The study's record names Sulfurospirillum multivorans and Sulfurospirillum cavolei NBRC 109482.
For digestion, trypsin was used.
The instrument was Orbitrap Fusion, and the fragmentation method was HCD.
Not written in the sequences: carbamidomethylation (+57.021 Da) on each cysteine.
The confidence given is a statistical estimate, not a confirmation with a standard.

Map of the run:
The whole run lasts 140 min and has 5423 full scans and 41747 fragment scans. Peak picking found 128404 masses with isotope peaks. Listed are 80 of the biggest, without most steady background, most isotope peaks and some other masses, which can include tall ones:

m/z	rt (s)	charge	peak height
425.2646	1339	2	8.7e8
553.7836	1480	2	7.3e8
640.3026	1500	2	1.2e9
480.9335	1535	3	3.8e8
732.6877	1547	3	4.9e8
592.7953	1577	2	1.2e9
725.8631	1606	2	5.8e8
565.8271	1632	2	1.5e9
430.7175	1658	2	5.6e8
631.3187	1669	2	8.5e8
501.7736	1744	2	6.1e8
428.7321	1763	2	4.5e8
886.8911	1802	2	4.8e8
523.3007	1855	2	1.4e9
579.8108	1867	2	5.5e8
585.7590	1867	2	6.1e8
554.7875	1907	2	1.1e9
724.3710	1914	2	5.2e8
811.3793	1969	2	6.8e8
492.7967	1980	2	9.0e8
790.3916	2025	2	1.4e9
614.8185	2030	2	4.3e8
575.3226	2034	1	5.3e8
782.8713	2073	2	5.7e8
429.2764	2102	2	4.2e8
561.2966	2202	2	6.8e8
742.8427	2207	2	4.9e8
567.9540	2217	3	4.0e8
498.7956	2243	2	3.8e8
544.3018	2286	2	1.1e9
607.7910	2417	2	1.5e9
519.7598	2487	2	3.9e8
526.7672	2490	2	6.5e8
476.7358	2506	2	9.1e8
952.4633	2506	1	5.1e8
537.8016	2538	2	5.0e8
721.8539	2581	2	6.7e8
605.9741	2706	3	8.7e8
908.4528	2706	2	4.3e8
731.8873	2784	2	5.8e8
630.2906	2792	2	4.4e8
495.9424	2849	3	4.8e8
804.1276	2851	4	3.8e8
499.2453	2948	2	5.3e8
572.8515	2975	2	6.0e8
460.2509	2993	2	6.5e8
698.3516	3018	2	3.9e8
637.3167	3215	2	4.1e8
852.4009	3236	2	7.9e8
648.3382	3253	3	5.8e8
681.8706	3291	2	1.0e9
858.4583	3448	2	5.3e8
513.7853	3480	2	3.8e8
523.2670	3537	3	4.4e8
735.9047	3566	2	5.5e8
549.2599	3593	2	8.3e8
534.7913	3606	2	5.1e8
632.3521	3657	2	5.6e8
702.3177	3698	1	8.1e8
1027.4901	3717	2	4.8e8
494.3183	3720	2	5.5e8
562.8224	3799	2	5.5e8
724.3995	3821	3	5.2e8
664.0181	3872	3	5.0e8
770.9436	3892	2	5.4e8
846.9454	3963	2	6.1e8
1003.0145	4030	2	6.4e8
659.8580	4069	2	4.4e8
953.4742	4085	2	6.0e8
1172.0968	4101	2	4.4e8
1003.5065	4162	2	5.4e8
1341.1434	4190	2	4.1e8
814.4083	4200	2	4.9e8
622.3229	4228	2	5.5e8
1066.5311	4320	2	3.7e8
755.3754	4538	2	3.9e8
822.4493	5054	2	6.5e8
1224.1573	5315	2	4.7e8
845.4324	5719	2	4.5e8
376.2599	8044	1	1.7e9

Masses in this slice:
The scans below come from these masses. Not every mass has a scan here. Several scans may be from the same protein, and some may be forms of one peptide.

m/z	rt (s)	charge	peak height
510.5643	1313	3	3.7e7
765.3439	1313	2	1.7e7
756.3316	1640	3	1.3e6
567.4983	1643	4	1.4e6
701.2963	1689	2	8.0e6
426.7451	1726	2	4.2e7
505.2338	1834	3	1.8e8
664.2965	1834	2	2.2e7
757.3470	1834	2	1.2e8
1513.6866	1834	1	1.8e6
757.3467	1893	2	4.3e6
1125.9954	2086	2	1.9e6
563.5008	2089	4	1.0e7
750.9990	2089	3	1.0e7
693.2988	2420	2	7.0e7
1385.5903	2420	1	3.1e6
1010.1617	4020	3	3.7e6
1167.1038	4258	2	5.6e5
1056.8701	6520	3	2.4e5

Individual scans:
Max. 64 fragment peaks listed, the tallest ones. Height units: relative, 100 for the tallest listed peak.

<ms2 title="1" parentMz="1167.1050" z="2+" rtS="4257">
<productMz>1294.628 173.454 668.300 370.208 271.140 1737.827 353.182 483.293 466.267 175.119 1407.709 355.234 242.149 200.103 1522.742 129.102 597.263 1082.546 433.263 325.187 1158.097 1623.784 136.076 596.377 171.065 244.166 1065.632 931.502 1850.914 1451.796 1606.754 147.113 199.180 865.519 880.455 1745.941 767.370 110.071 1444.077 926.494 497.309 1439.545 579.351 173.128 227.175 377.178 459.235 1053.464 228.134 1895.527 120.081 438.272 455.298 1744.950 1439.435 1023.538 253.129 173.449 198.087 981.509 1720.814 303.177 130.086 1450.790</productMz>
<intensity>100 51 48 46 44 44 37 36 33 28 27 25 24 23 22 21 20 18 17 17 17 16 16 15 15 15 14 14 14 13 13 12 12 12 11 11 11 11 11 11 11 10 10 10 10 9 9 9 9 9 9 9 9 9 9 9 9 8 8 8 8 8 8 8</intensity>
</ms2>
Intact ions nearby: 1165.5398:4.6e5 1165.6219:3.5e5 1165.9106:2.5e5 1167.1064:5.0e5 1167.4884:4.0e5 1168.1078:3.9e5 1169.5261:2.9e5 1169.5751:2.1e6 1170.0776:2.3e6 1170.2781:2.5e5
Shortlist:
  QAAVLINTDLPDTTLVAGYSDR (prob. 99%)
Source protein: Outer membrane porin (SMUL_0926, A0AA86AMI0)
Peak assignments: 136.076 -> imm Y | 175.119 -> y1 | 199.180 -> int. LI-CO | 200.103 -> b2 | 227.175 -> int. LI | 228.134 -> int. IN | 242.149 -> int. AAV | 253.129 -> b3-H2O | 271.140 -> b3 | 353.182 -> b4-NH3 | 355.234 -> int. AAVL | 370.208 -> b4 | 377.178 -> y3 | 455.298 -> a5 | 466.267 -> b5-NH3 | 483.293 -> b5 | 579.351 -> b6-NH3 | 596.377 -> b6 | 597.263 -> y5 | 668.300 -> y6 | 767.370 -> y7 | 880.455 -> y8 | 926.494 -> b9 | 981.509 -> y9 | 1082.546 -> y10 | 1158.097 -> p-H2O++ | 1294.628 -> y12 | 1407.709 -> y13 | 1522.742 -> y14 | 1606.754 -> y15-NH3 | 1623.784 -> y15 | 1720.814 -> y16-NH3 | 1737.827 -> y16 | 1850.914 -> y17

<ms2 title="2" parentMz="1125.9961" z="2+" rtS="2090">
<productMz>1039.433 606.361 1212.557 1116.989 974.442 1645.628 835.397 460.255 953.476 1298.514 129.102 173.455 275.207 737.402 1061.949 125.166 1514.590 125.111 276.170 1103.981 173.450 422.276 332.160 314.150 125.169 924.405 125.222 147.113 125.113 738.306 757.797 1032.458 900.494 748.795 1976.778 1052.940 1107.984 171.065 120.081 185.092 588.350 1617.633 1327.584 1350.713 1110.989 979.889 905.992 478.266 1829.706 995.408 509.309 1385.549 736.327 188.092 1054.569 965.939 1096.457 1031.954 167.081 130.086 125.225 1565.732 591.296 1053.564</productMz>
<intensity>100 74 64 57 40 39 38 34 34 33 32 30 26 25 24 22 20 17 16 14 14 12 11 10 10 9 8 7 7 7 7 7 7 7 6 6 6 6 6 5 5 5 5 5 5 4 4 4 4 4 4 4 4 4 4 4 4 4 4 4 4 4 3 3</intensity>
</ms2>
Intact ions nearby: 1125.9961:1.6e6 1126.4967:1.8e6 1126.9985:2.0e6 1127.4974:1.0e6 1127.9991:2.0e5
Shortlist:
  TSDYDRSVDGSDSEMPSFKK (prob. 99%)
Source protein: Outer membrane porin (SMUL_0926, A0AA86AMI0)
Peak assignments: 120.081 -> imm F | 129.102 -> y1-H2O | 130.086 -> y1-NH3 | 147.113 -> y1 | 167.081 -> int. PS-H2O | 185.092 -> int. PS | 275.207 -> y2 | 276.170 -> int. FK | 314.150 -> int. PSF-H2O | 332.160 -> int. PSF | 422.276 -> y3 | 460.255 -> int. PSFK | 509.309 -> y4 | 588.350 -> y5-H2O | 606.361 -> y5 | 737.402 -> y6 | 738.306 -> b6 | 748.795 -> b14-H2O++ | 757.797 -> b14++ | 835.397 -> y15++ | 924.405 -> b8 | 953.476 -> y8 | 974.442 -> y17++ | 979.889 -> b18-H2O++ | 1031.954 -> y18++ | 1032.458 -> y18++ M+1 | 1039.433 -> b9 | 1052.940 -> b19++ | 1096.457 -> b10 | 1116.989 -> p-H2O++ | 1212.557 -> y11 | 1298.514 -> b12 | 1327.584 -> y12 | 1385.549 -> b13 | 1514.590 -> b14 | 1617.633 -> a15 | 1645.628 -> b15 | 1829.706 -> b17 | 1976.778 -> b18

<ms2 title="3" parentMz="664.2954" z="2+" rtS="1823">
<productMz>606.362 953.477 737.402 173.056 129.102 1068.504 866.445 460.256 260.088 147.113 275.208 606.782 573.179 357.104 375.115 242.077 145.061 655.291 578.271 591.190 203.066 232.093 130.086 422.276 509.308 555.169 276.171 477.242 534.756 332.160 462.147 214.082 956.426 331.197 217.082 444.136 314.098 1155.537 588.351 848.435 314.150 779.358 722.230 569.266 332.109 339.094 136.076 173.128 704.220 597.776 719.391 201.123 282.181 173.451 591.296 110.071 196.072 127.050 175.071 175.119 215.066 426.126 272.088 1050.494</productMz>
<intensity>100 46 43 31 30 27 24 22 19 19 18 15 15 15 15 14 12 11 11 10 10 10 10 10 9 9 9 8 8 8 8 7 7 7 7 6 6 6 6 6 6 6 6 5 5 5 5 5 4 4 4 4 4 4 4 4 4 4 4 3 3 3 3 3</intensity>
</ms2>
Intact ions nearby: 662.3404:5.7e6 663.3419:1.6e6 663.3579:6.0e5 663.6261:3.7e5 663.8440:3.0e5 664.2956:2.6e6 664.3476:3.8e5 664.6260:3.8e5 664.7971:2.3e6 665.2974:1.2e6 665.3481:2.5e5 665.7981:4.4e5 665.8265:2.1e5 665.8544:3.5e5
Against scan 2, this peptide measures about 923.40 Da lighter. Recurring here: that scan's y1, y2, y3, y4, y5, y6 and y8. Moved by the same mass: scan 2's b10 to 173.056 (b2 here), b12 to 375.115 (b4 here), b13 to 462.147 (b5 here), b14 to 591.190 (b6 here), b15 to 722.230 (b7 here).
Shortlist:
  DGSDSEMPSFKK (prob. 99%)
Source protein: Outer membrane porin (SMUL_0926, A0AA86AMI0)
Peak assignments: 129.102 -> y1-H2O | 130.086 -> y1-NH3 | 145.061 -> a2 | 147.113 -> y1 | 173.056 -> b2 | 175.071 -> int. SD-CO | 203.066 -> int. SD | 217.082 -> int. SE | 232.093 -> a3 | 242.077 -> b3-H2O | 260.088 -> b3 | 275.208 -> y2 | 276.171 -> int. FK | 314.098 -> int. DSE-H2O | 314.150 -> int. PSF-H2O | 332.109 -> int. DSE | 332.160 -> int. PSF | 357.104 -> b4-H2O | 375.115 -> b4 | 422.276 -> y3 | 444.136 -> b5-H2O | 460.256 -> int. PSFK | 462.147 -> b5 | 477.242 -> y8++ | 509.308 -> y4 | 534.756 -> y9++ | 569.266 -> y10-H2O++ | 573.179 -> b6-H2O | 578.271 -> y10++ | 588.351 -> y5-H2O | 591.190 -> b6 | 597.776 -> y11-H2O++ | 606.362 -> y5 | 606.782 -> y11++ | 655.291 -> p-H2O++ | 704.220 -> b7-H2O | 719.391 -> y6-H2O | 722.230 -> b7 | 737.402 -> y6 | 848.435 -> y7-H2O | 866.445 -> y7 | 953.477 -> y8 | 1050.494 -> y9-H2O | 1068.504 -> y9 | 1155.537 -> y10

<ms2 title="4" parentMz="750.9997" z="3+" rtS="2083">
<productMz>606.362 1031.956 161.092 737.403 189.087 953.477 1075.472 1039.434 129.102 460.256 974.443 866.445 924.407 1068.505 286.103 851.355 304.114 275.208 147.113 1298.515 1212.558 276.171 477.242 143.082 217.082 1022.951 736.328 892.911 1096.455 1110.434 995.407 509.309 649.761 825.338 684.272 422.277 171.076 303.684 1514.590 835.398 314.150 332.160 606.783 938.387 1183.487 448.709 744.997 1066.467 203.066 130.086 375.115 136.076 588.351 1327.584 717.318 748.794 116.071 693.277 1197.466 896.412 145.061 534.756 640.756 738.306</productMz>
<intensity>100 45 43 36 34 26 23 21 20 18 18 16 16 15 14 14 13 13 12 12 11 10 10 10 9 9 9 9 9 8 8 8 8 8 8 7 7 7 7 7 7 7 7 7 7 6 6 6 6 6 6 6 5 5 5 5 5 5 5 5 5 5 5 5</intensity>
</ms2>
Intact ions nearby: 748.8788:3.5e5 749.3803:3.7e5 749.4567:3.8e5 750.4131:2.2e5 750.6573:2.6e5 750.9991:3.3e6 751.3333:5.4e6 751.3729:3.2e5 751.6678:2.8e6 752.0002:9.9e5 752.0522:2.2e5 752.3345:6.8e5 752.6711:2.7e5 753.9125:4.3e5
The same neutral mass as scan 2, in a different charge state and at about the same time. Shared peaks include scan 2's y5, y6, y8, y11, y12, y15++, y17++ and y18++.
Shortlist:
  TSDYDRSVDGSDSEMPSFKK (prob. 99%)
Source protein: Outer membrane porin (SMUL_0926, A0AA86AMI0)
Peak assignments: 129.102 -> y1-H2O | 130.086 -> y1-NH3 | 136.076 -> imm Y | 145.061 -> int. GS | 147.113 -> y1 | 161.092 -> a2 | 171.076 -> b2-H2O | 189.087 -> b2 | 203.066 -> int. SD | 217.082 -> int. SE | 275.208 -> y2 | 276.171 -> int. FK | 286.103 -> b3-H2O | 303.684 -> y5++ | 304.114 -> b3 | 314.150 -> int. PSF-H2O | 332.160 -> int. PSF | 375.115 -> int. DGSD | 422.277 -> y3 | 460.256 -> int. PSFK | 477.242 -> y8++ | 509.309 -> y4 | 534.756 -> y9++ | 588.351 -> y5-H2O | 606.362 -> y5 | 606.783 -> y11++ | 640.756 -> b12-H2O++ | 649.761 -> b12++ | 684.272 -> b13-H2O++ | 693.277 -> b13++ | 717.318 -> y19+++ | 737.403 -> y6 | 738.306 -> b6 | 744.997 -> p-H2O+++ | 748.794 -> b14-H2O++ | 825.338 -> b7 | 835.398 -> y15++ | 866.445 -> y7 | 892.911 -> y16++ | 896.412 -> a8 | 924.407 -> b8 | 953.477 -> y8 | 974.443 -> y17++ | 1022.951 -> y18-H2O++ | 1031.956 -> y18++ | 1039.434 -> b9 | 1066.467 -> y19-H2O++ | 1068.505 -> y9 | 1075.472 -> y19++ | 1096.455 -> b10 | 1183.487 -> b11 | 1212.558 -> y11 | 1298.515 -> b12 | 1327.584 -> y12 | 1514.590 -> b14

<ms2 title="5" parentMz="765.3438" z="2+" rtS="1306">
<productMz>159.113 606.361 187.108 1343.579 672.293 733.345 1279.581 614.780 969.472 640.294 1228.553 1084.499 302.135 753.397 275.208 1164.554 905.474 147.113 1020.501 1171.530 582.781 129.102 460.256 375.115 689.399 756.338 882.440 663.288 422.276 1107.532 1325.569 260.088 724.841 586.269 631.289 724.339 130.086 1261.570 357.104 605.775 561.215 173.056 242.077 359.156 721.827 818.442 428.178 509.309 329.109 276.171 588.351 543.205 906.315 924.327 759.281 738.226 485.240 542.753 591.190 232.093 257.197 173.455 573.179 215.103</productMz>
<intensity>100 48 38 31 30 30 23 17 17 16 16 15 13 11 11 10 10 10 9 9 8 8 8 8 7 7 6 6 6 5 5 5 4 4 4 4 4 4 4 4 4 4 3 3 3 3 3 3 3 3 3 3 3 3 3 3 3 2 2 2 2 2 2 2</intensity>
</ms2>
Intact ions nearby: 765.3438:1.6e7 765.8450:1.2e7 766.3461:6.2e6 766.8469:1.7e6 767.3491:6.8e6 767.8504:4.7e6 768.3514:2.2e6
Compared with scan 3, this peptide measures about 202.10 Da heavier. The peaks in common include that scan's y1, y2, y3, y4 and y5. Shifted by that mass: that scan's b7 to 924.327 (b9 here).
Shortlist:
  SVDGSDSEM(+15.99)PSFKK (prob. 99%)
Source protein: Outer membrane porin (SMUL_0926, A0AA86AMI0)
Peak assignments: 129.102 -> y1-H2O | 130.086 -> y1-NH3 | 147.113 -> y1 | 159.113 -> a2 | 173.056 -> int. DG | 187.108 -> b2 | 215.103 -> int. VD | 242.077 -> int. DGS-H2O | 257.197 -> y2-H2O | 260.088 -> int. DGS | 275.208 -> y2 | 276.171 -> int. FK | 302.135 -> b3 | 359.156 -> b4 | 375.115 -> int. DGSD | 422.276 -> y3 | 428.178 -> b5-H2O | 460.256 -> int. PSFK | 485.240 -> y8++ | 509.309 -> y4 | 542.753 -> y9++ | 543.205 -> b6-H2O | 561.215 -> b6 | 582.781 -> y11-CH4SO++ | 586.269 -> y10++ | 588.351 -> y5-H2O | 605.775 -> y11-H2O++ | 606.361 -> y5 | 614.780 -> y11++ | 640.294 -> y12-CH4SO++ | 663.288 -> y12-H2O++ | 672.293 -> y12++ | 689.399 -> y6-CH4SO | 721.827 -> y13++ | 733.345 -> p-CH4SO++ | 753.397 -> y6 | 756.338 -> p-H2O++ | 759.281 -> b8-H2O | 818.442 -> y7-CH4SO | 882.440 -> y7 | 905.474 -> y8-CH4SO | 906.315 -> b9-H2O | 924.327 -> b9 | 969.472 -> y8 | 1020.501 -> y9-CH4SO | 1084.499 -> y9 | 1107.532 -> y10-CH4SO | 1164.554 -> y11-CH4SO | 1171.530 -> y10 | 1228.553 -> y11 | 1279.581 -> y12-CH4SO | 1325.569 -> y12-H2O | 1343.579 -> y12

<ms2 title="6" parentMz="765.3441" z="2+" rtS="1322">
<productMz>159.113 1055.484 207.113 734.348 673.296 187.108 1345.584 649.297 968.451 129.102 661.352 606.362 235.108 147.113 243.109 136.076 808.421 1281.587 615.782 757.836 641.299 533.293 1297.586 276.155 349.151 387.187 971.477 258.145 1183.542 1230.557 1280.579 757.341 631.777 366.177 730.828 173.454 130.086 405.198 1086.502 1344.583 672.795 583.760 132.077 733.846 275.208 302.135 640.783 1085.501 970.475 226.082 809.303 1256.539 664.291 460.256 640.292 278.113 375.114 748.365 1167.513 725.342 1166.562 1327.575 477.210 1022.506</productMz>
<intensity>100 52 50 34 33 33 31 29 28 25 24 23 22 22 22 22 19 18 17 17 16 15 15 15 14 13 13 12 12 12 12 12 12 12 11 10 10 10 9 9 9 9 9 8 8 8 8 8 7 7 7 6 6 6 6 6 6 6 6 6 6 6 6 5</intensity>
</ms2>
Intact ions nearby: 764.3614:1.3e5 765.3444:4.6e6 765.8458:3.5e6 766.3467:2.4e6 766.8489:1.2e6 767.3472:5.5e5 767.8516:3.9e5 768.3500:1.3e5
The same precursor as scan 5 and at about the same time. Recurring here: that scan's b2, b3, y1, y2 and y5.
Shortlist:
  SVDGSDSEM(+15.99)PSFKK (prob. 90%)
Source protein: Outer membrane porin (SMUL_0926, A0AA86AMI0)
Peak assignments: 129.102 -> y1-H2O | 130.086 -> y1-NH3 | 147.113 -> y1 | 159.113 -> a2 | 187.108 -> b2 | 275.208 -> y2 | 302.135 -> b3 | 606.362 -> y5

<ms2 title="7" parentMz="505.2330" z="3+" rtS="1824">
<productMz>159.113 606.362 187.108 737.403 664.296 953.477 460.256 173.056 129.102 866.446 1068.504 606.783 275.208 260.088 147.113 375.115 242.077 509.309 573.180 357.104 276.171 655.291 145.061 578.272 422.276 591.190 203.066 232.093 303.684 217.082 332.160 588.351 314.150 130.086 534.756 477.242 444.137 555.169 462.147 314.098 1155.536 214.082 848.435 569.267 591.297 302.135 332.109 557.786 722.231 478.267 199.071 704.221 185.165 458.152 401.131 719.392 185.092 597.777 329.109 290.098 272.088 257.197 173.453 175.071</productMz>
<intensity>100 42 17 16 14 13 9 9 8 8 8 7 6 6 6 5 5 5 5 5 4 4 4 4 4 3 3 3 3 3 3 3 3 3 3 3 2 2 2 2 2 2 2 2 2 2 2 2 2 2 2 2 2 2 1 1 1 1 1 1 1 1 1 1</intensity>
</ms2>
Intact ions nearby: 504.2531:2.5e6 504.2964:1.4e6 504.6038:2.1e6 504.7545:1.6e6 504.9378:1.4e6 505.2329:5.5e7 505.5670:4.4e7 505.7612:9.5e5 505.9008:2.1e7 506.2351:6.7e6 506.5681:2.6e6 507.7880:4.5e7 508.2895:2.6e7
Compared with scan 5, the neutral mass is about 16.00 Da lighter. The peaks in common include scan 5's b2, b3, y1, y2, y3, y4 and y5. Shifted by that mass, divided by the ion's charge: scan 5's y6 to 737.403, y7 to 866.446, y8 to 953.477, y8++ to 477.242, y9 to 1068.504.
Shortlist:
  SVDGSDSEMPSFKK (prob. 99%)
Source protein: Outer membrane porin (SMUL_0926, A0AA86AMI0)
Peak assignments: 129.102 -> y1-H2O | 130.086 -> y1-NH3 | 145.061 -> int. GS | 147.113 -> y1 | 159.113 -> a2 | 173.056 -> int. DG | 175.071 -> int. SD-CO | 185.092 -> int. PS | 187.108 -> b2 | 199.071 -> int. SE-H2O | 203.066 -> int. SD | 217.082 -> int. SE | 242.077 -> int. DGS-H2O | 257.197 -> y2-H2O | 260.088 -> int. DGS | 272.088 -> int. SDS-H2O | 275.208 -> y2 | 276.171 -> int. FK | 290.098 -> int. SDS | 302.135 -> b3 | 303.684 -> y5++ | 314.098 -> int. DSE-H2O | 314.150 -> int. PSF-H2O | 332.109 -> int. DSE | 332.160 -> int. PSF | 375.115 -> int. DGSD | 422.276 -> y3 | 460.256 -> int. PSFK | 477.242 -> y8++ | 509.309 -> y4 | 534.756 -> y9++ | 569.267 -> y10-H2O++ | 578.272 -> y10++ | 588.351 -> y5-H2O | 597.777 -> y11-H2O++ | 606.362 -> y5 | 606.783 -> y11++ | 655.291 -> y12-H2O++ | 664.296 -> y12++ | 719.392 -> y6-H2O | 737.403 -> y6 | 848.435 -> y7-H2O | 866.446 -> y7 | 953.477 -> y8 | 1068.504 -> y9 | 1155.536 -> y10

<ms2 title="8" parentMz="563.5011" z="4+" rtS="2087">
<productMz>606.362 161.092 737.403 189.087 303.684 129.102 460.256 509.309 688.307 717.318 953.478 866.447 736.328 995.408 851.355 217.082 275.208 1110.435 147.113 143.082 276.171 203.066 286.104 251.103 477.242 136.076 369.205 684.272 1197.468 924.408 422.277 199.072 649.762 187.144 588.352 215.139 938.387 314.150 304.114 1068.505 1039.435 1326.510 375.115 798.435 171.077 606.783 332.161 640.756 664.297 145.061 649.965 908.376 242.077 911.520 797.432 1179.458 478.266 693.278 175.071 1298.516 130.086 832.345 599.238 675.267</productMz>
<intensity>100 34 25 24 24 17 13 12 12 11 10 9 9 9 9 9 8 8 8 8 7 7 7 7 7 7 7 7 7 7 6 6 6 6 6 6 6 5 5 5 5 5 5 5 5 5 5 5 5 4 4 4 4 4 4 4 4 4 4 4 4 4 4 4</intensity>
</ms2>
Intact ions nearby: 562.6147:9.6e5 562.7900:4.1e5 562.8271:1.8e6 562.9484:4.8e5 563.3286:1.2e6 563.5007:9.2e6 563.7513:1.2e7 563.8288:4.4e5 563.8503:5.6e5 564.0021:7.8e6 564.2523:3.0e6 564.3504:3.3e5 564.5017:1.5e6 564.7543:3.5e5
Same neutral mass as scan 4, at another charge and at about the same time. The peaks in common include that scan's y5++, y6, y7, y8, y8++, y9, y11++ and y19+++.
Shortlist:
  TSDYDRSVDGSDSEMPSFKK (prob. 99%)
Source protein: Outer membrane porin (SMUL_0926, A0AA86AMI0)
Peak assignments: 129.102 -> y1-H2O | 130.086 -> y1-NH3 | 136.076 -> imm Y | 145.061 -> int. GS | 147.113 -> y1 | 161.092 -> a2 | 171.077 -> b2-H2O | 175.071 -> int. SD-CO | 189.087 -> b2 | 199.072 -> int. SE-H2O | 203.066 -> int. SD | 217.082 -> int. SE | 275.208 -> y2 | 276.171 -> int. FK | 286.104 -> b3-H2O | 303.684 -> y5++ | 304.114 -> b3 | 314.150 -> int. PSF-H2O | 332.161 -> int. PSF | 369.205 -> y6++ | 375.115 -> int. DGSD | 422.277 -> y3 | 460.256 -> int. PSFK | 477.242 -> y8++ | 509.309 -> y4 | 588.352 -> y5-H2O | 606.362 -> y5 | 606.783 -> y11++ | 640.756 -> b12-H2O++ | 649.762 -> b12++ | 649.965 -> y17+++ | 664.297 -> y12++ | 684.272 -> b13-H2O++ | 688.307 -> y18+++ | 693.278 -> b13++ | 717.318 -> y19+++ | 737.403 -> y6 | 866.447 -> y7 | 924.408 -> b8 | 953.478 -> y8 | 1039.435 -> b9 | 1068.505 -> y9 | 1298.516 -> b12

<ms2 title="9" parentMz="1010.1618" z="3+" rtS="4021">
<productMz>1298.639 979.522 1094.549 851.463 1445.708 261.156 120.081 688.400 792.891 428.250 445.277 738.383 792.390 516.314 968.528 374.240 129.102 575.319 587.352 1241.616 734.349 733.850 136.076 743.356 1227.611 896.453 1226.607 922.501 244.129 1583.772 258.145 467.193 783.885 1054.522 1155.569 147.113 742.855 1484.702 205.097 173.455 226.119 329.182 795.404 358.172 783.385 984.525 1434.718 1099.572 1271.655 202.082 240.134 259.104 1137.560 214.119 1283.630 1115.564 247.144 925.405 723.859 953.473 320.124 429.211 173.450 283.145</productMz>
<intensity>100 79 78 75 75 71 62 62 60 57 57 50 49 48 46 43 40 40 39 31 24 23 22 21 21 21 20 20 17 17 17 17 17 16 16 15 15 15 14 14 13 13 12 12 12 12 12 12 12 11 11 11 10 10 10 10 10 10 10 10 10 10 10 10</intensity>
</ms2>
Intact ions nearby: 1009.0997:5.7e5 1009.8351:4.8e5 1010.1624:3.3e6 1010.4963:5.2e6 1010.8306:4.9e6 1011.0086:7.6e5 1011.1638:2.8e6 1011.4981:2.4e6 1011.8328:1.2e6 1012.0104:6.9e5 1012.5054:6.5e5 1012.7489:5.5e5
Shortlist:
  KEAVFYGTGTTAGSNVFGFDGAYTAAAINK (prob. 99%)
Source protein: Outer membrane porin (SMUL_0926, A0AA86AMI0)
Peak assignments: 120.081 -> imm F | 129.102 -> y1-H2O | 136.076 -> imm Y | 147.113 -> y1 | 202.082 -> int. SN | 205.097 -> int. FG | 214.119 -> int. NV | 240.134 -> b2-H2O | 244.129 -> y2-NH3 | 247.144 -> int. VF | 258.145 -> b2 | 259.104 -> int. GSN | 261.156 -> y2 | 320.124 -> int. GFD | 329.182 -> b3 | 358.172 -> int. GSNV | 374.240 -> y3 | 428.250 -> b4 | 445.277 -> y4 | 467.193 -> int. FGFD | 516.314 -> y5 | 575.319 -> b5 | 587.352 -> y6 | 688.400 -> y7 | 733.850 -> b15-H2O++ | 734.349 -> b15-H2O++ M+1 | 738.383 -> b6 | 742.855 -> b15++ | 743.356 -> b15++ M+1 | 783.385 -> b16-H2O++ | 783.885 -> b16-H2O++ M+1 | 792.390 -> b16++ | 792.891 -> b16++ M+1 | 795.404 -> b7 | 851.463 -> y8 | 896.453 -> b8 | 922.501 -> y9 | 953.473 -> b9 | 979.522 -> y10 | 1054.522 -> b10 | 1094.549 -> y11 | 1137.560 -> b11-H2O | 1155.569 -> b11 | 1226.607 -> b12 | 1227.611 -> b12 M+1 | 1241.616 -> y12 | 1283.630 -> b13 | 1298.639 -> y13 | 1445.708 -> y14 | 1484.702 -> b15 | 1583.772 -> b16

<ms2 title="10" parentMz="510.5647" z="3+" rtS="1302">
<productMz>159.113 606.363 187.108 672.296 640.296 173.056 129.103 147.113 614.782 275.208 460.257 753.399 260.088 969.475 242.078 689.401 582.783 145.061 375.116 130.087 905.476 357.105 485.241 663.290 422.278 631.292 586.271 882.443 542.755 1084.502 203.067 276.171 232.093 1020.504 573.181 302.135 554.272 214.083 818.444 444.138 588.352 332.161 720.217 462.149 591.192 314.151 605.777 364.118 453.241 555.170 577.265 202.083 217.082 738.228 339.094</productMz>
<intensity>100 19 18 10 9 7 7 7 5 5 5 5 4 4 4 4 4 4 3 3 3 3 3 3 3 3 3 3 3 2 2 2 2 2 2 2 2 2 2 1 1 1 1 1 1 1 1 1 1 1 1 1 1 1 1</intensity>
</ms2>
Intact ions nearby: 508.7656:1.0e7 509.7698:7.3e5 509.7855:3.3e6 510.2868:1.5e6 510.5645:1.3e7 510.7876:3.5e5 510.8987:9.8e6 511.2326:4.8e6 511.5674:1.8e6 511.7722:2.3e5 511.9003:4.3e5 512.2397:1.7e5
Same neutral mass as scan 5, at another charge and at about the same time. The peaks in common include scan 5's y7, y8, y8++, y9, y9++, y10++, y11++ and y12++.
Shortlist:
  SVDGSDSEM(+15.99)PSFKK (prob. 99%)
Source protein: Outer membrane porin (SMUL_0926, A0AA86AMI0)
Peak assignments: 129.103 -> y1-H2O | 130.087 -> y1-NH3 | 145.061 -> int. GS | 147.113 -> y1 | 159.113 -> a2 | 173.056 -> int. DG | 187.108 -> b2 | 203.067 -> int. SD | 217.082 -> int. SE | 242.078 -> int. DGS-H2O | 260.088 -> int. DGS | 275.208 -> y2 | 276.171 -> int. FK | 302.135 -> b3 | 314.151 -> int. PSF-H2O | 332.161 -> int. PSF | 364.118 -> int. SEM(+15.99) | 375.116 -> int. DGSD | 422.278 -> y3 | 453.241 -> y8-CH4SO++ | 460.257 -> int. PSFK | 485.241 -> y8++ | 542.755 -> y9++ | 554.272 -> y10-CH4SO++ | 577.265 -> y10-H2O++ | 582.783 -> y11-CH4SO++ | 586.271 -> y10++ | 588.352 -> y5-H2O | 605.777 -> y11-H2O++ | 606.363 -> y5 | 614.782 -> y11++ | 640.296 -> y12-CH4SO++ | 663.290 -> y12-H2O++ | 672.296 -> y12++ | 689.401 -> y6-CH4SO | 753.399 -> y6 | 818.444 -> y7-CH4SO | 882.443 -> y7 | 905.476 -> y8-CH4SO | 969.475 -> y8 | 1020.504 -> y9-CH4SO | 1084.502 -> y9

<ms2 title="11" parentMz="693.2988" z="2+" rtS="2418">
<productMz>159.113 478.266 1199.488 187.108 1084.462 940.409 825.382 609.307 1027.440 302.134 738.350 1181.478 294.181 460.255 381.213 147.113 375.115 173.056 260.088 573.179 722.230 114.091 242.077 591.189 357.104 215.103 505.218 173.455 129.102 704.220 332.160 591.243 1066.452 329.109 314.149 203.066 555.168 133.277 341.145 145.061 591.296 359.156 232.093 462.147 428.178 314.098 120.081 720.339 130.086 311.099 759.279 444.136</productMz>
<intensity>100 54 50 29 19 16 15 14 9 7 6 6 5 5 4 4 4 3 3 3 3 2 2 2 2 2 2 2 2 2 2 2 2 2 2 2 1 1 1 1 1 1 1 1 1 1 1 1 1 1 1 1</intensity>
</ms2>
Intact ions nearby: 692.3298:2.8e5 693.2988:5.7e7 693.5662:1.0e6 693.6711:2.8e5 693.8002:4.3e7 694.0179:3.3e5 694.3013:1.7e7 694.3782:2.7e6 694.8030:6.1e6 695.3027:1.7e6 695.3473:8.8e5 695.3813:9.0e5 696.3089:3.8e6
Against scan 7, this peptide measures about 128.09 Da lighter. The peaks in common include scan 7's b2, b3 and y1. Moved by the same mass: scan 7's y3 to 294.181 (y2 here), y4 to 381.213 (y3 here), y5 to 478.266 (y4 here), y6 to 609.307 (y5 here), y7 to 738.350 (y6 here).
Shortlist:
  SVDGSDSEMPSFK (prob. 99%)
Source protein: Outer membrane porin (SMUL_0926, A0AA86AMI0)
Peak assignments: 120.081 -> imm F | 129.102 -> y1-H2O | 130.086 -> y1-NH3 | 145.061 -> int. GS | 147.113 -> y1 | 159.113 -> a2 | 173.056 -> int. DG | 187.108 -> b2 | 203.066 -> int. SD | 215.103 -> int. VD | 242.077 -> int. DGS-H2O | 260.088 -> int. DGS | 294.181 -> y2 | 302.134 -> b3 | 314.149 -> int. PSF-H2O | 332.160 -> int. PSF | 341.145 -> b4-H2O | 359.156 -> b4 | 375.115 -> int. DGSD | 381.213 -> y3 | 428.178 -> b5-H2O | 460.255 -> y4-H2O | 478.266 -> y4 | 505.218 -> y9-H2O++ | 591.243 -> y11-H2O++ | 591.296 -> y5-H2O | 609.307 -> y5 | 720.339 -> y6-H2O | 738.350 -> y6 | 759.279 -> b8-H2O | 825.382 -> y7 | 940.409 -> y8 | 1027.440 -> y9 | 1066.452 -> y10-H2O | 1084.462 -> y10 | 1181.478 -> y11-H2O | 1199.488 -> y11

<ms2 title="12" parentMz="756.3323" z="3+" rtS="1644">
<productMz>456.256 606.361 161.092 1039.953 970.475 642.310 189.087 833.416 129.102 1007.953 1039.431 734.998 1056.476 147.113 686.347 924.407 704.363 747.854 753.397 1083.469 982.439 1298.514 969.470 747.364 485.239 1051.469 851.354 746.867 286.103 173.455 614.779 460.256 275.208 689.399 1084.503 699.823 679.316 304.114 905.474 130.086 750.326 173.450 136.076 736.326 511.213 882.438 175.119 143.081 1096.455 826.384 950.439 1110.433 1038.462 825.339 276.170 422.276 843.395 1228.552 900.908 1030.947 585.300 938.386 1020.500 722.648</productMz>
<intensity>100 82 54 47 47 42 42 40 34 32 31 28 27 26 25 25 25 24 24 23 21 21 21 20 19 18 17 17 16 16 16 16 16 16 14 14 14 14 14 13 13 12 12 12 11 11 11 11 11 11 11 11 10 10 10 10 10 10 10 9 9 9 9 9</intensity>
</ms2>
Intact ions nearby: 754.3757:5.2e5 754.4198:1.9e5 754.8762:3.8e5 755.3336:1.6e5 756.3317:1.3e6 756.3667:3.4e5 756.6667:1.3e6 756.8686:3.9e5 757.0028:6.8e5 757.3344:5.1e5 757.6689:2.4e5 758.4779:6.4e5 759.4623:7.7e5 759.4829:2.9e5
Relative to scan 2, the neutral mass is about 16.00 Da heavier. The peaks in common include scan 2's b8, b9, b10, b12, y1, y2, y3 and y5. Shifted by that mass, divided by the ion's charge: scan 2's y6 to 753.397, y8 to 969.470, y11 to 1228.552, y15++ to 843.395, y17++ to 982.439.
Shortlist:
  TSDYDRSVDGSDSEM(+15.99)PSFKK (prob. 99%)
Source protein: Outer membrane porin (SMUL_0926, A0AA86AMI0)
Peak assignments: 129.102 -> y1-H2O | 130.086 -> y1-NH3 | 136.076 -> imm Y | 147.113 -> y1 | 161.092 -> a2 | 189.087 -> b2 | 275.208 -> y2 | 276.170 -> int. FK | 286.103 -> b3-H2O | 304.114 -> b3 | 422.276 -> y3 | 460.256 -> int. PSFK | 485.239 -> y8++ | 511.213 -> b9-H2O++ | 606.361 -> y5 | 614.779 -> y11++ | 689.399 -> y6-CH4SO | 722.648 -> y19+++ | 734.998 -> p-CH4SO+++ | 750.326 -> p-H2O+++ | 753.397 -> y6 | 825.339 -> b7 | 843.395 -> y15++ | 882.438 -> y7 | 900.908 -> y16++ | 905.474 -> y8-CH4SO | 924.407 -> b8 | 950.439 -> y17-CH4SO++ | 969.470 -> y8 | 982.439 -> y17++ | 1007.953 -> y18-CH4SO++ | 1020.500 -> y9-CH4SO | 1030.947 -> y18-H2O++ | 1039.431 -> b9 | 1039.953 -> y18++ | 1051.469 -> y19-CH4SO++ | 1083.469 -> y19++ | 1084.503 -> y9 | 1096.455 -> b10 | 1228.552 -> y11 | 1298.514 -> b12

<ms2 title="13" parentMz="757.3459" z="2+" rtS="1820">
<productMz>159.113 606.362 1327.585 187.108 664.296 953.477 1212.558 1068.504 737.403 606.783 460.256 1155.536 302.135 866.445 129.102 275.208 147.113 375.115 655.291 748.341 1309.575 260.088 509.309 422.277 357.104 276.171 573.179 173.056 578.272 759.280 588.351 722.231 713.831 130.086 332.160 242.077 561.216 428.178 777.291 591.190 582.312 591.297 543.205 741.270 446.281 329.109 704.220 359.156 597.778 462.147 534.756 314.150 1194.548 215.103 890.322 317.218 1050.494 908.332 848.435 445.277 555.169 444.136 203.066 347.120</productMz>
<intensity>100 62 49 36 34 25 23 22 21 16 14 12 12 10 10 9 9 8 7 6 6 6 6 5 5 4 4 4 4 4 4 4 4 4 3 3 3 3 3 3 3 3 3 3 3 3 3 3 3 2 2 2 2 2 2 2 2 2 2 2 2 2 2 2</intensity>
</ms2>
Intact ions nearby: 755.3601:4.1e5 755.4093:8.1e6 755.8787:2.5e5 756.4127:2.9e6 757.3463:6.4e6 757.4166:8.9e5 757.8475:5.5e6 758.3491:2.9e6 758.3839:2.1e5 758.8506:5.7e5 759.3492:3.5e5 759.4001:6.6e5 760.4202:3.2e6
Same neutral mass as scan 7, at another charge and at about the same time. The peaks in common include scan 7's y7, y8, y9, y9++, y10, y10++, y11++ and y12++.
Shortlist:
  SVDGSDSEMPSFKK (prob. 99%)
Source protein: Outer membrane porin (SMUL_0926, A0AA86AMI0)
Peak assignments: 129.102 -> y1-H2O | 130.086 -> y1-NH3 | 147.113 -> y1 | 159.113 -> a2 | 173.056 -> int. DG | 187.108 -> b2 | 203.066 -> int. SD | 215.103 -> int. VD | 242.077 -> int. DGS-H2O | 260.088 -> int. DGS | 275.208 -> y2 | 276.171 -> int. FK | 302.135 -> b3 | 314.150 -> int. PSF-H2O | 332.160 -> int. PSF | 347.120 -> int. GSDS | 359.156 -> b4 | 375.115 -> int. DGSD | 422.277 -> y3 | 428.178 -> b5-H2O | 460.256 -> int. PSFK | 509.309 -> y4 | 534.756 -> y9++ | 543.205 -> b6-H2O | 561.216 -> b6 | 578.272 -> y10++ | 588.351 -> y5-H2O | 597.778 -> y11-H2O++ | 606.362 -> y5 | 606.783 -> y11++ | 655.291 -> y12-H2O++ | 664.296 -> y12++ | 713.831 -> y13++ | 737.403 -> y6 | 748.341 -> p-H2O++ | 759.280 -> b8-H2O | 777.291 -> b8 | 848.435 -> y7-H2O | 866.445 -> y7 | 890.322 -> b9-H2O | 908.332 -> b9 | 953.477 -> y8 | 1050.494 -> y9-H2O | 1068.504 -> y9 | 1155.536 -> y10 | 1194.548 -> y11-H2O | 1212.558 -> y11 | 1309.575 -> y12-H2O | 1327.585 -> y12

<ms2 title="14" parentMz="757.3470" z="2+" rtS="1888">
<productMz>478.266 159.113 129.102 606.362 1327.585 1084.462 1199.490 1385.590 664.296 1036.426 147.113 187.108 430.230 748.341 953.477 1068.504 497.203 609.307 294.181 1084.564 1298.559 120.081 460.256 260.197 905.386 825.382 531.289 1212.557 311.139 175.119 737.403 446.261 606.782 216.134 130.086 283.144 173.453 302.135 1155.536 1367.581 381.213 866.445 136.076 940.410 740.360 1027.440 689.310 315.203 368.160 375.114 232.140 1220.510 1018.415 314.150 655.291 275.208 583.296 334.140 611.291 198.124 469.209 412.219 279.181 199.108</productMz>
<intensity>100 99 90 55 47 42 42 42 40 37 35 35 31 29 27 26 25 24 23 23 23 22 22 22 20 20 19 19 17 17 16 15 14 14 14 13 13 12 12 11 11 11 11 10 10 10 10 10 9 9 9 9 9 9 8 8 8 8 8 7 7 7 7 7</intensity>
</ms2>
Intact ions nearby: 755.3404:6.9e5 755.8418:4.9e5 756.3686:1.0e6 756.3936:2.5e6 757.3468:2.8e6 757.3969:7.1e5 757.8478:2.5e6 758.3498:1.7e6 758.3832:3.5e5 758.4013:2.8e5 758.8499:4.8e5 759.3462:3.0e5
Same precursor as scan 13. Recurring here: scan 13's y7, y8, y9, y10, y11, y11++, y12 and y12++.
Shortlist:
  SVDGSDSEMPSFKK (prob. 99%)
Source protein: Outer membrane porin (SMUL_0926, A0AA86AMI0)
Peak assignments: 120.081 -> imm F | 129.102 -> y1-H2O | 130.086 -> y1-NH3 | 147.113 -> y1 | 159.113 -> a2 | 187.108 -> b2 | 275.208 -> y2 | 302.135 -> b3 | 375.114 -> int. DGSD | 460.256 -> int. PSFK | 606.362 -> y5 | 606.782 -> y11++ | 655.291 -> y12-H2O++ | 664.296 -> y12++ | 737.403 -> y6 | 748.341 -> p-H2O++ | 866.445 -> y7 | 953.477 -> y8 | 1068.504 -> y9 | 1155.536 -> y10 | 1212.557 -> y11 | 1327.585 -> y12 | 1367.581 -> b13

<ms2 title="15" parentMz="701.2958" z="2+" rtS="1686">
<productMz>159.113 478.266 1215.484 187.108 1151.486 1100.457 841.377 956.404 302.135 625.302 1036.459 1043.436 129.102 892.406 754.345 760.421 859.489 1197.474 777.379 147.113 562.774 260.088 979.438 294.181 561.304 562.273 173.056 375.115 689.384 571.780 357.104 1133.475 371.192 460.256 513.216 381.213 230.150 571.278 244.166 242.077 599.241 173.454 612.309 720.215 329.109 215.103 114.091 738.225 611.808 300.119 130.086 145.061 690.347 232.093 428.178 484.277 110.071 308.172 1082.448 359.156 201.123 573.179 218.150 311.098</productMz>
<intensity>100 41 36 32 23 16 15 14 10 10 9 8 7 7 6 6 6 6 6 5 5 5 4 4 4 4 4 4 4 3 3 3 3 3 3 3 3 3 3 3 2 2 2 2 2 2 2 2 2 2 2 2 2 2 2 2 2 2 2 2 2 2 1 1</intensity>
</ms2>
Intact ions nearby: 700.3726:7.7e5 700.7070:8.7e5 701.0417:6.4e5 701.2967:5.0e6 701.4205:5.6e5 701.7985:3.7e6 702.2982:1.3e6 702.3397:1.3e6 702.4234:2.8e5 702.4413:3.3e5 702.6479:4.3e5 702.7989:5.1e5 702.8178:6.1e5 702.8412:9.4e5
Compared with scan 11, this peptide measures about 15.99 Da heavier. Recurring here: scan 11's b2, b3, b4, y1, y2, y3 and y4. Shifted by that mass: that scan's y5 to 625.302, y6 to 754.345, y7 to 841.377, y8 to 956.404, y9 to 1043.436.
Shortlist:
  SVDGSDSEM(+15.99)PSFK (prob. 99%)
Source protein: Outer membrane porin (SMUL_0926, A0AA86AMI0)
Peak assignments: 129.102 -> y1-H2O | 130.086 -> y1-NH3 | 145.061 -> int. GS | 147.113 -> y1 | 159.113 -> a2 | 173.056 -> int. DG | 187.108 -> b2 | 215.103 -> int. VD | 242.077 -> int. DGS-H2O | 260.088 -> int. DGS | 294.181 -> y2 | 302.135 -> b3 | 359.156 -> b4 | 375.115 -> int. DGSD | 381.213 -> y3 | 428.178 -> b5-H2O | 460.256 -> y4-H2O | 478.266 -> y4 | 513.216 -> y9-H2O++ | 561.304 -> y5-CH4SO | 599.241 -> y11-H2O++ | 625.302 -> y5 | 690.347 -> y6-CH4SO | 754.345 -> y6 | 777.379 -> y7-CH4SO | 841.377 -> y7 | 892.406 -> y8-CH4SO | 956.404 -> y8 | 979.438 -> y9-CH4SO | 1036.459 -> y10-CH4SO | 1043.436 -> y9 | 1082.448 -> y10-H2O | 1100.457 -> y10 | 1151.486 -> y11-CH4SO | 1197.474 -> y11-H2O | 1215.484 -> y11
Likely also present: VAHKAESTSETVVASETKPK [z=3] - 244.166 -> y2 | 308.172 -> b3 | 689.384 -> y6 | 760.421 -> y7 | 859.489 -> y8

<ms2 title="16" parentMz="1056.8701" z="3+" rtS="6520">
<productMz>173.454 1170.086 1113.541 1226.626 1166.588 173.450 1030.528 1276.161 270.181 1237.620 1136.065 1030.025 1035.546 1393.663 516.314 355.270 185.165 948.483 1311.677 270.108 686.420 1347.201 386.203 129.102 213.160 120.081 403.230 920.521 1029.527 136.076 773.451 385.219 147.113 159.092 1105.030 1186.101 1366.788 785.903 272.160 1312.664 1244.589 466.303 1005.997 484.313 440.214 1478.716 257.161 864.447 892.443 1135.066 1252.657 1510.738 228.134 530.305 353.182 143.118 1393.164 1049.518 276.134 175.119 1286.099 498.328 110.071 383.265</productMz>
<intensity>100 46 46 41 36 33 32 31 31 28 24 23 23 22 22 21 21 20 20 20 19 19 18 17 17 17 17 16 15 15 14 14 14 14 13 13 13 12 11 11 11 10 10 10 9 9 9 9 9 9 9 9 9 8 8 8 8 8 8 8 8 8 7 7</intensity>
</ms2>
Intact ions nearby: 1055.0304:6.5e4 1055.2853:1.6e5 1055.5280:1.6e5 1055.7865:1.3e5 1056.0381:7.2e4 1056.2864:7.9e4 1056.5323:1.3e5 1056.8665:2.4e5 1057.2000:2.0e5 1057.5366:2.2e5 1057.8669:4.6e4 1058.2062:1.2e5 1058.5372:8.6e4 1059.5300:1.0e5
Shortlist:
  EAFQAAVLINTDLPDTTLVAGYSDRFQGR (prob. 90%)
Source protein: Outer membrane porin (SMUL_0926, A0AA86AMI0)
Peak assignments: 120.081 -> imm F | 136.076 -> imm Y | 175.119 -> y1 | 228.134 -> int. VAG | 785.903 -> y14++ | 948.483 -> y17++ | 1005.997 -> y18++ | 1105.030 -> y20-NH3++ | 1113.541 -> y20++ | 1170.086 -> y21++ | 1226.626 -> y22++ | 1276.161 -> y23++ | 1311.677 -> y24++ | 1347.201 -> y25++
Likely also present: VLGITLSEEEKAQMGASWAMDFSGIIQQK [z=3] - 147.113 -> y1 | 213.160 -> b2 | 270.181 -> b3 | 383.265 -> b4 | 403.230 -> y3 | 484.313 -> b5 | 516.314 -> y4 | 686.420 -> y6 | 773.451 -> y7 | 920.521 -> y8 | 1035.546 -> y9 | 1166.588 -> y10 | 1237.620 -> y11 | 1510.738 -> y13

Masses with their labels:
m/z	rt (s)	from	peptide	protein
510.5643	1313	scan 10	SVDGSDSEM(+15.99)PSFKK	Outer membrane porin (A0AA86AMI0)
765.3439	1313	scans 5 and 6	SVDGSDSEM(+15.99)PSFKK	Outer membrane porin (A0AA86AMI0)
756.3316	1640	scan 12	TSDYDRSVDGSDSEM(+15.99)PSFKK	Outer membrane porin (A0AA86AMI0)
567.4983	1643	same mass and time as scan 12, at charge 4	TSDYDRSVDGSDSEM(+15.99)PSFKK	Outer membrane porin (A0AA86AMI0)
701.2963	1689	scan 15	SVDGSDSEM(+15.99)PSFK	Outer membrane porin (A0AA86AMI0)
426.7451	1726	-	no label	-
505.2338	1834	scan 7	SVDGSDSEMPSFKK	Outer membrane porin (A0AA86AMI0)
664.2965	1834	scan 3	DGSDSEMPSFKK	Outer membrane porin (A0AA86AMI0)
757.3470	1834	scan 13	SVDGSDSEMPSFKK	Outer membrane porin (A0AA86AMI0)
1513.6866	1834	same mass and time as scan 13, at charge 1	SVDGSDSEMPSFKK	Outer membrane porin (A0AA86AMI0)
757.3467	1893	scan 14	SVDGSDSEMPSFKK	Outer membrane porin (A0AA86AMI0)
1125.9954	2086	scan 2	TSDYDRSVDGSDSEMPSFKK	Outer membrane porin (A0AA86AMI0)
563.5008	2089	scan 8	TSDYDRSVDGSDSEMPSFKK	Outer membrane porin (A0AA86AMI0)
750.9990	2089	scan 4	TSDYDRSVDGSDSEMPSFKK	Outer membrane porin (A0AA86AMI0)
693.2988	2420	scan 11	SVDGSDSEMPSFK	Outer membrane porin (A0AA86AMI0)
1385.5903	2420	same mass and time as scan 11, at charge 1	SVDGSDSEMPSFK	Outer membrane porin (A0AA86AMI0)
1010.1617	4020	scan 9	KEAVFYGTGTTAGSNVFGFDGAYTAAAINK	Outer membrane porin (A0AA86AMI0)
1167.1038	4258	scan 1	QAAVLINTDLPDTTLVAGYSDR	Outer membrane porin (A0AA86AMI0)
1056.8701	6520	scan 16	EAFQAAVLINTDLPDTTLVAGYSDRFQGR	Outer membrane porin (A0AA86AMI0)

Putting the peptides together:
- Scans 1, 2, 3, 4, 5, 6, 7, 8, 9, 10, 11, 12, 13, 14, 15 and 16: 7 peptides of Outer membrane porin (SMUL_0926, A0AA86AMI0). These scans cover residues 150-227 of its 448 residues.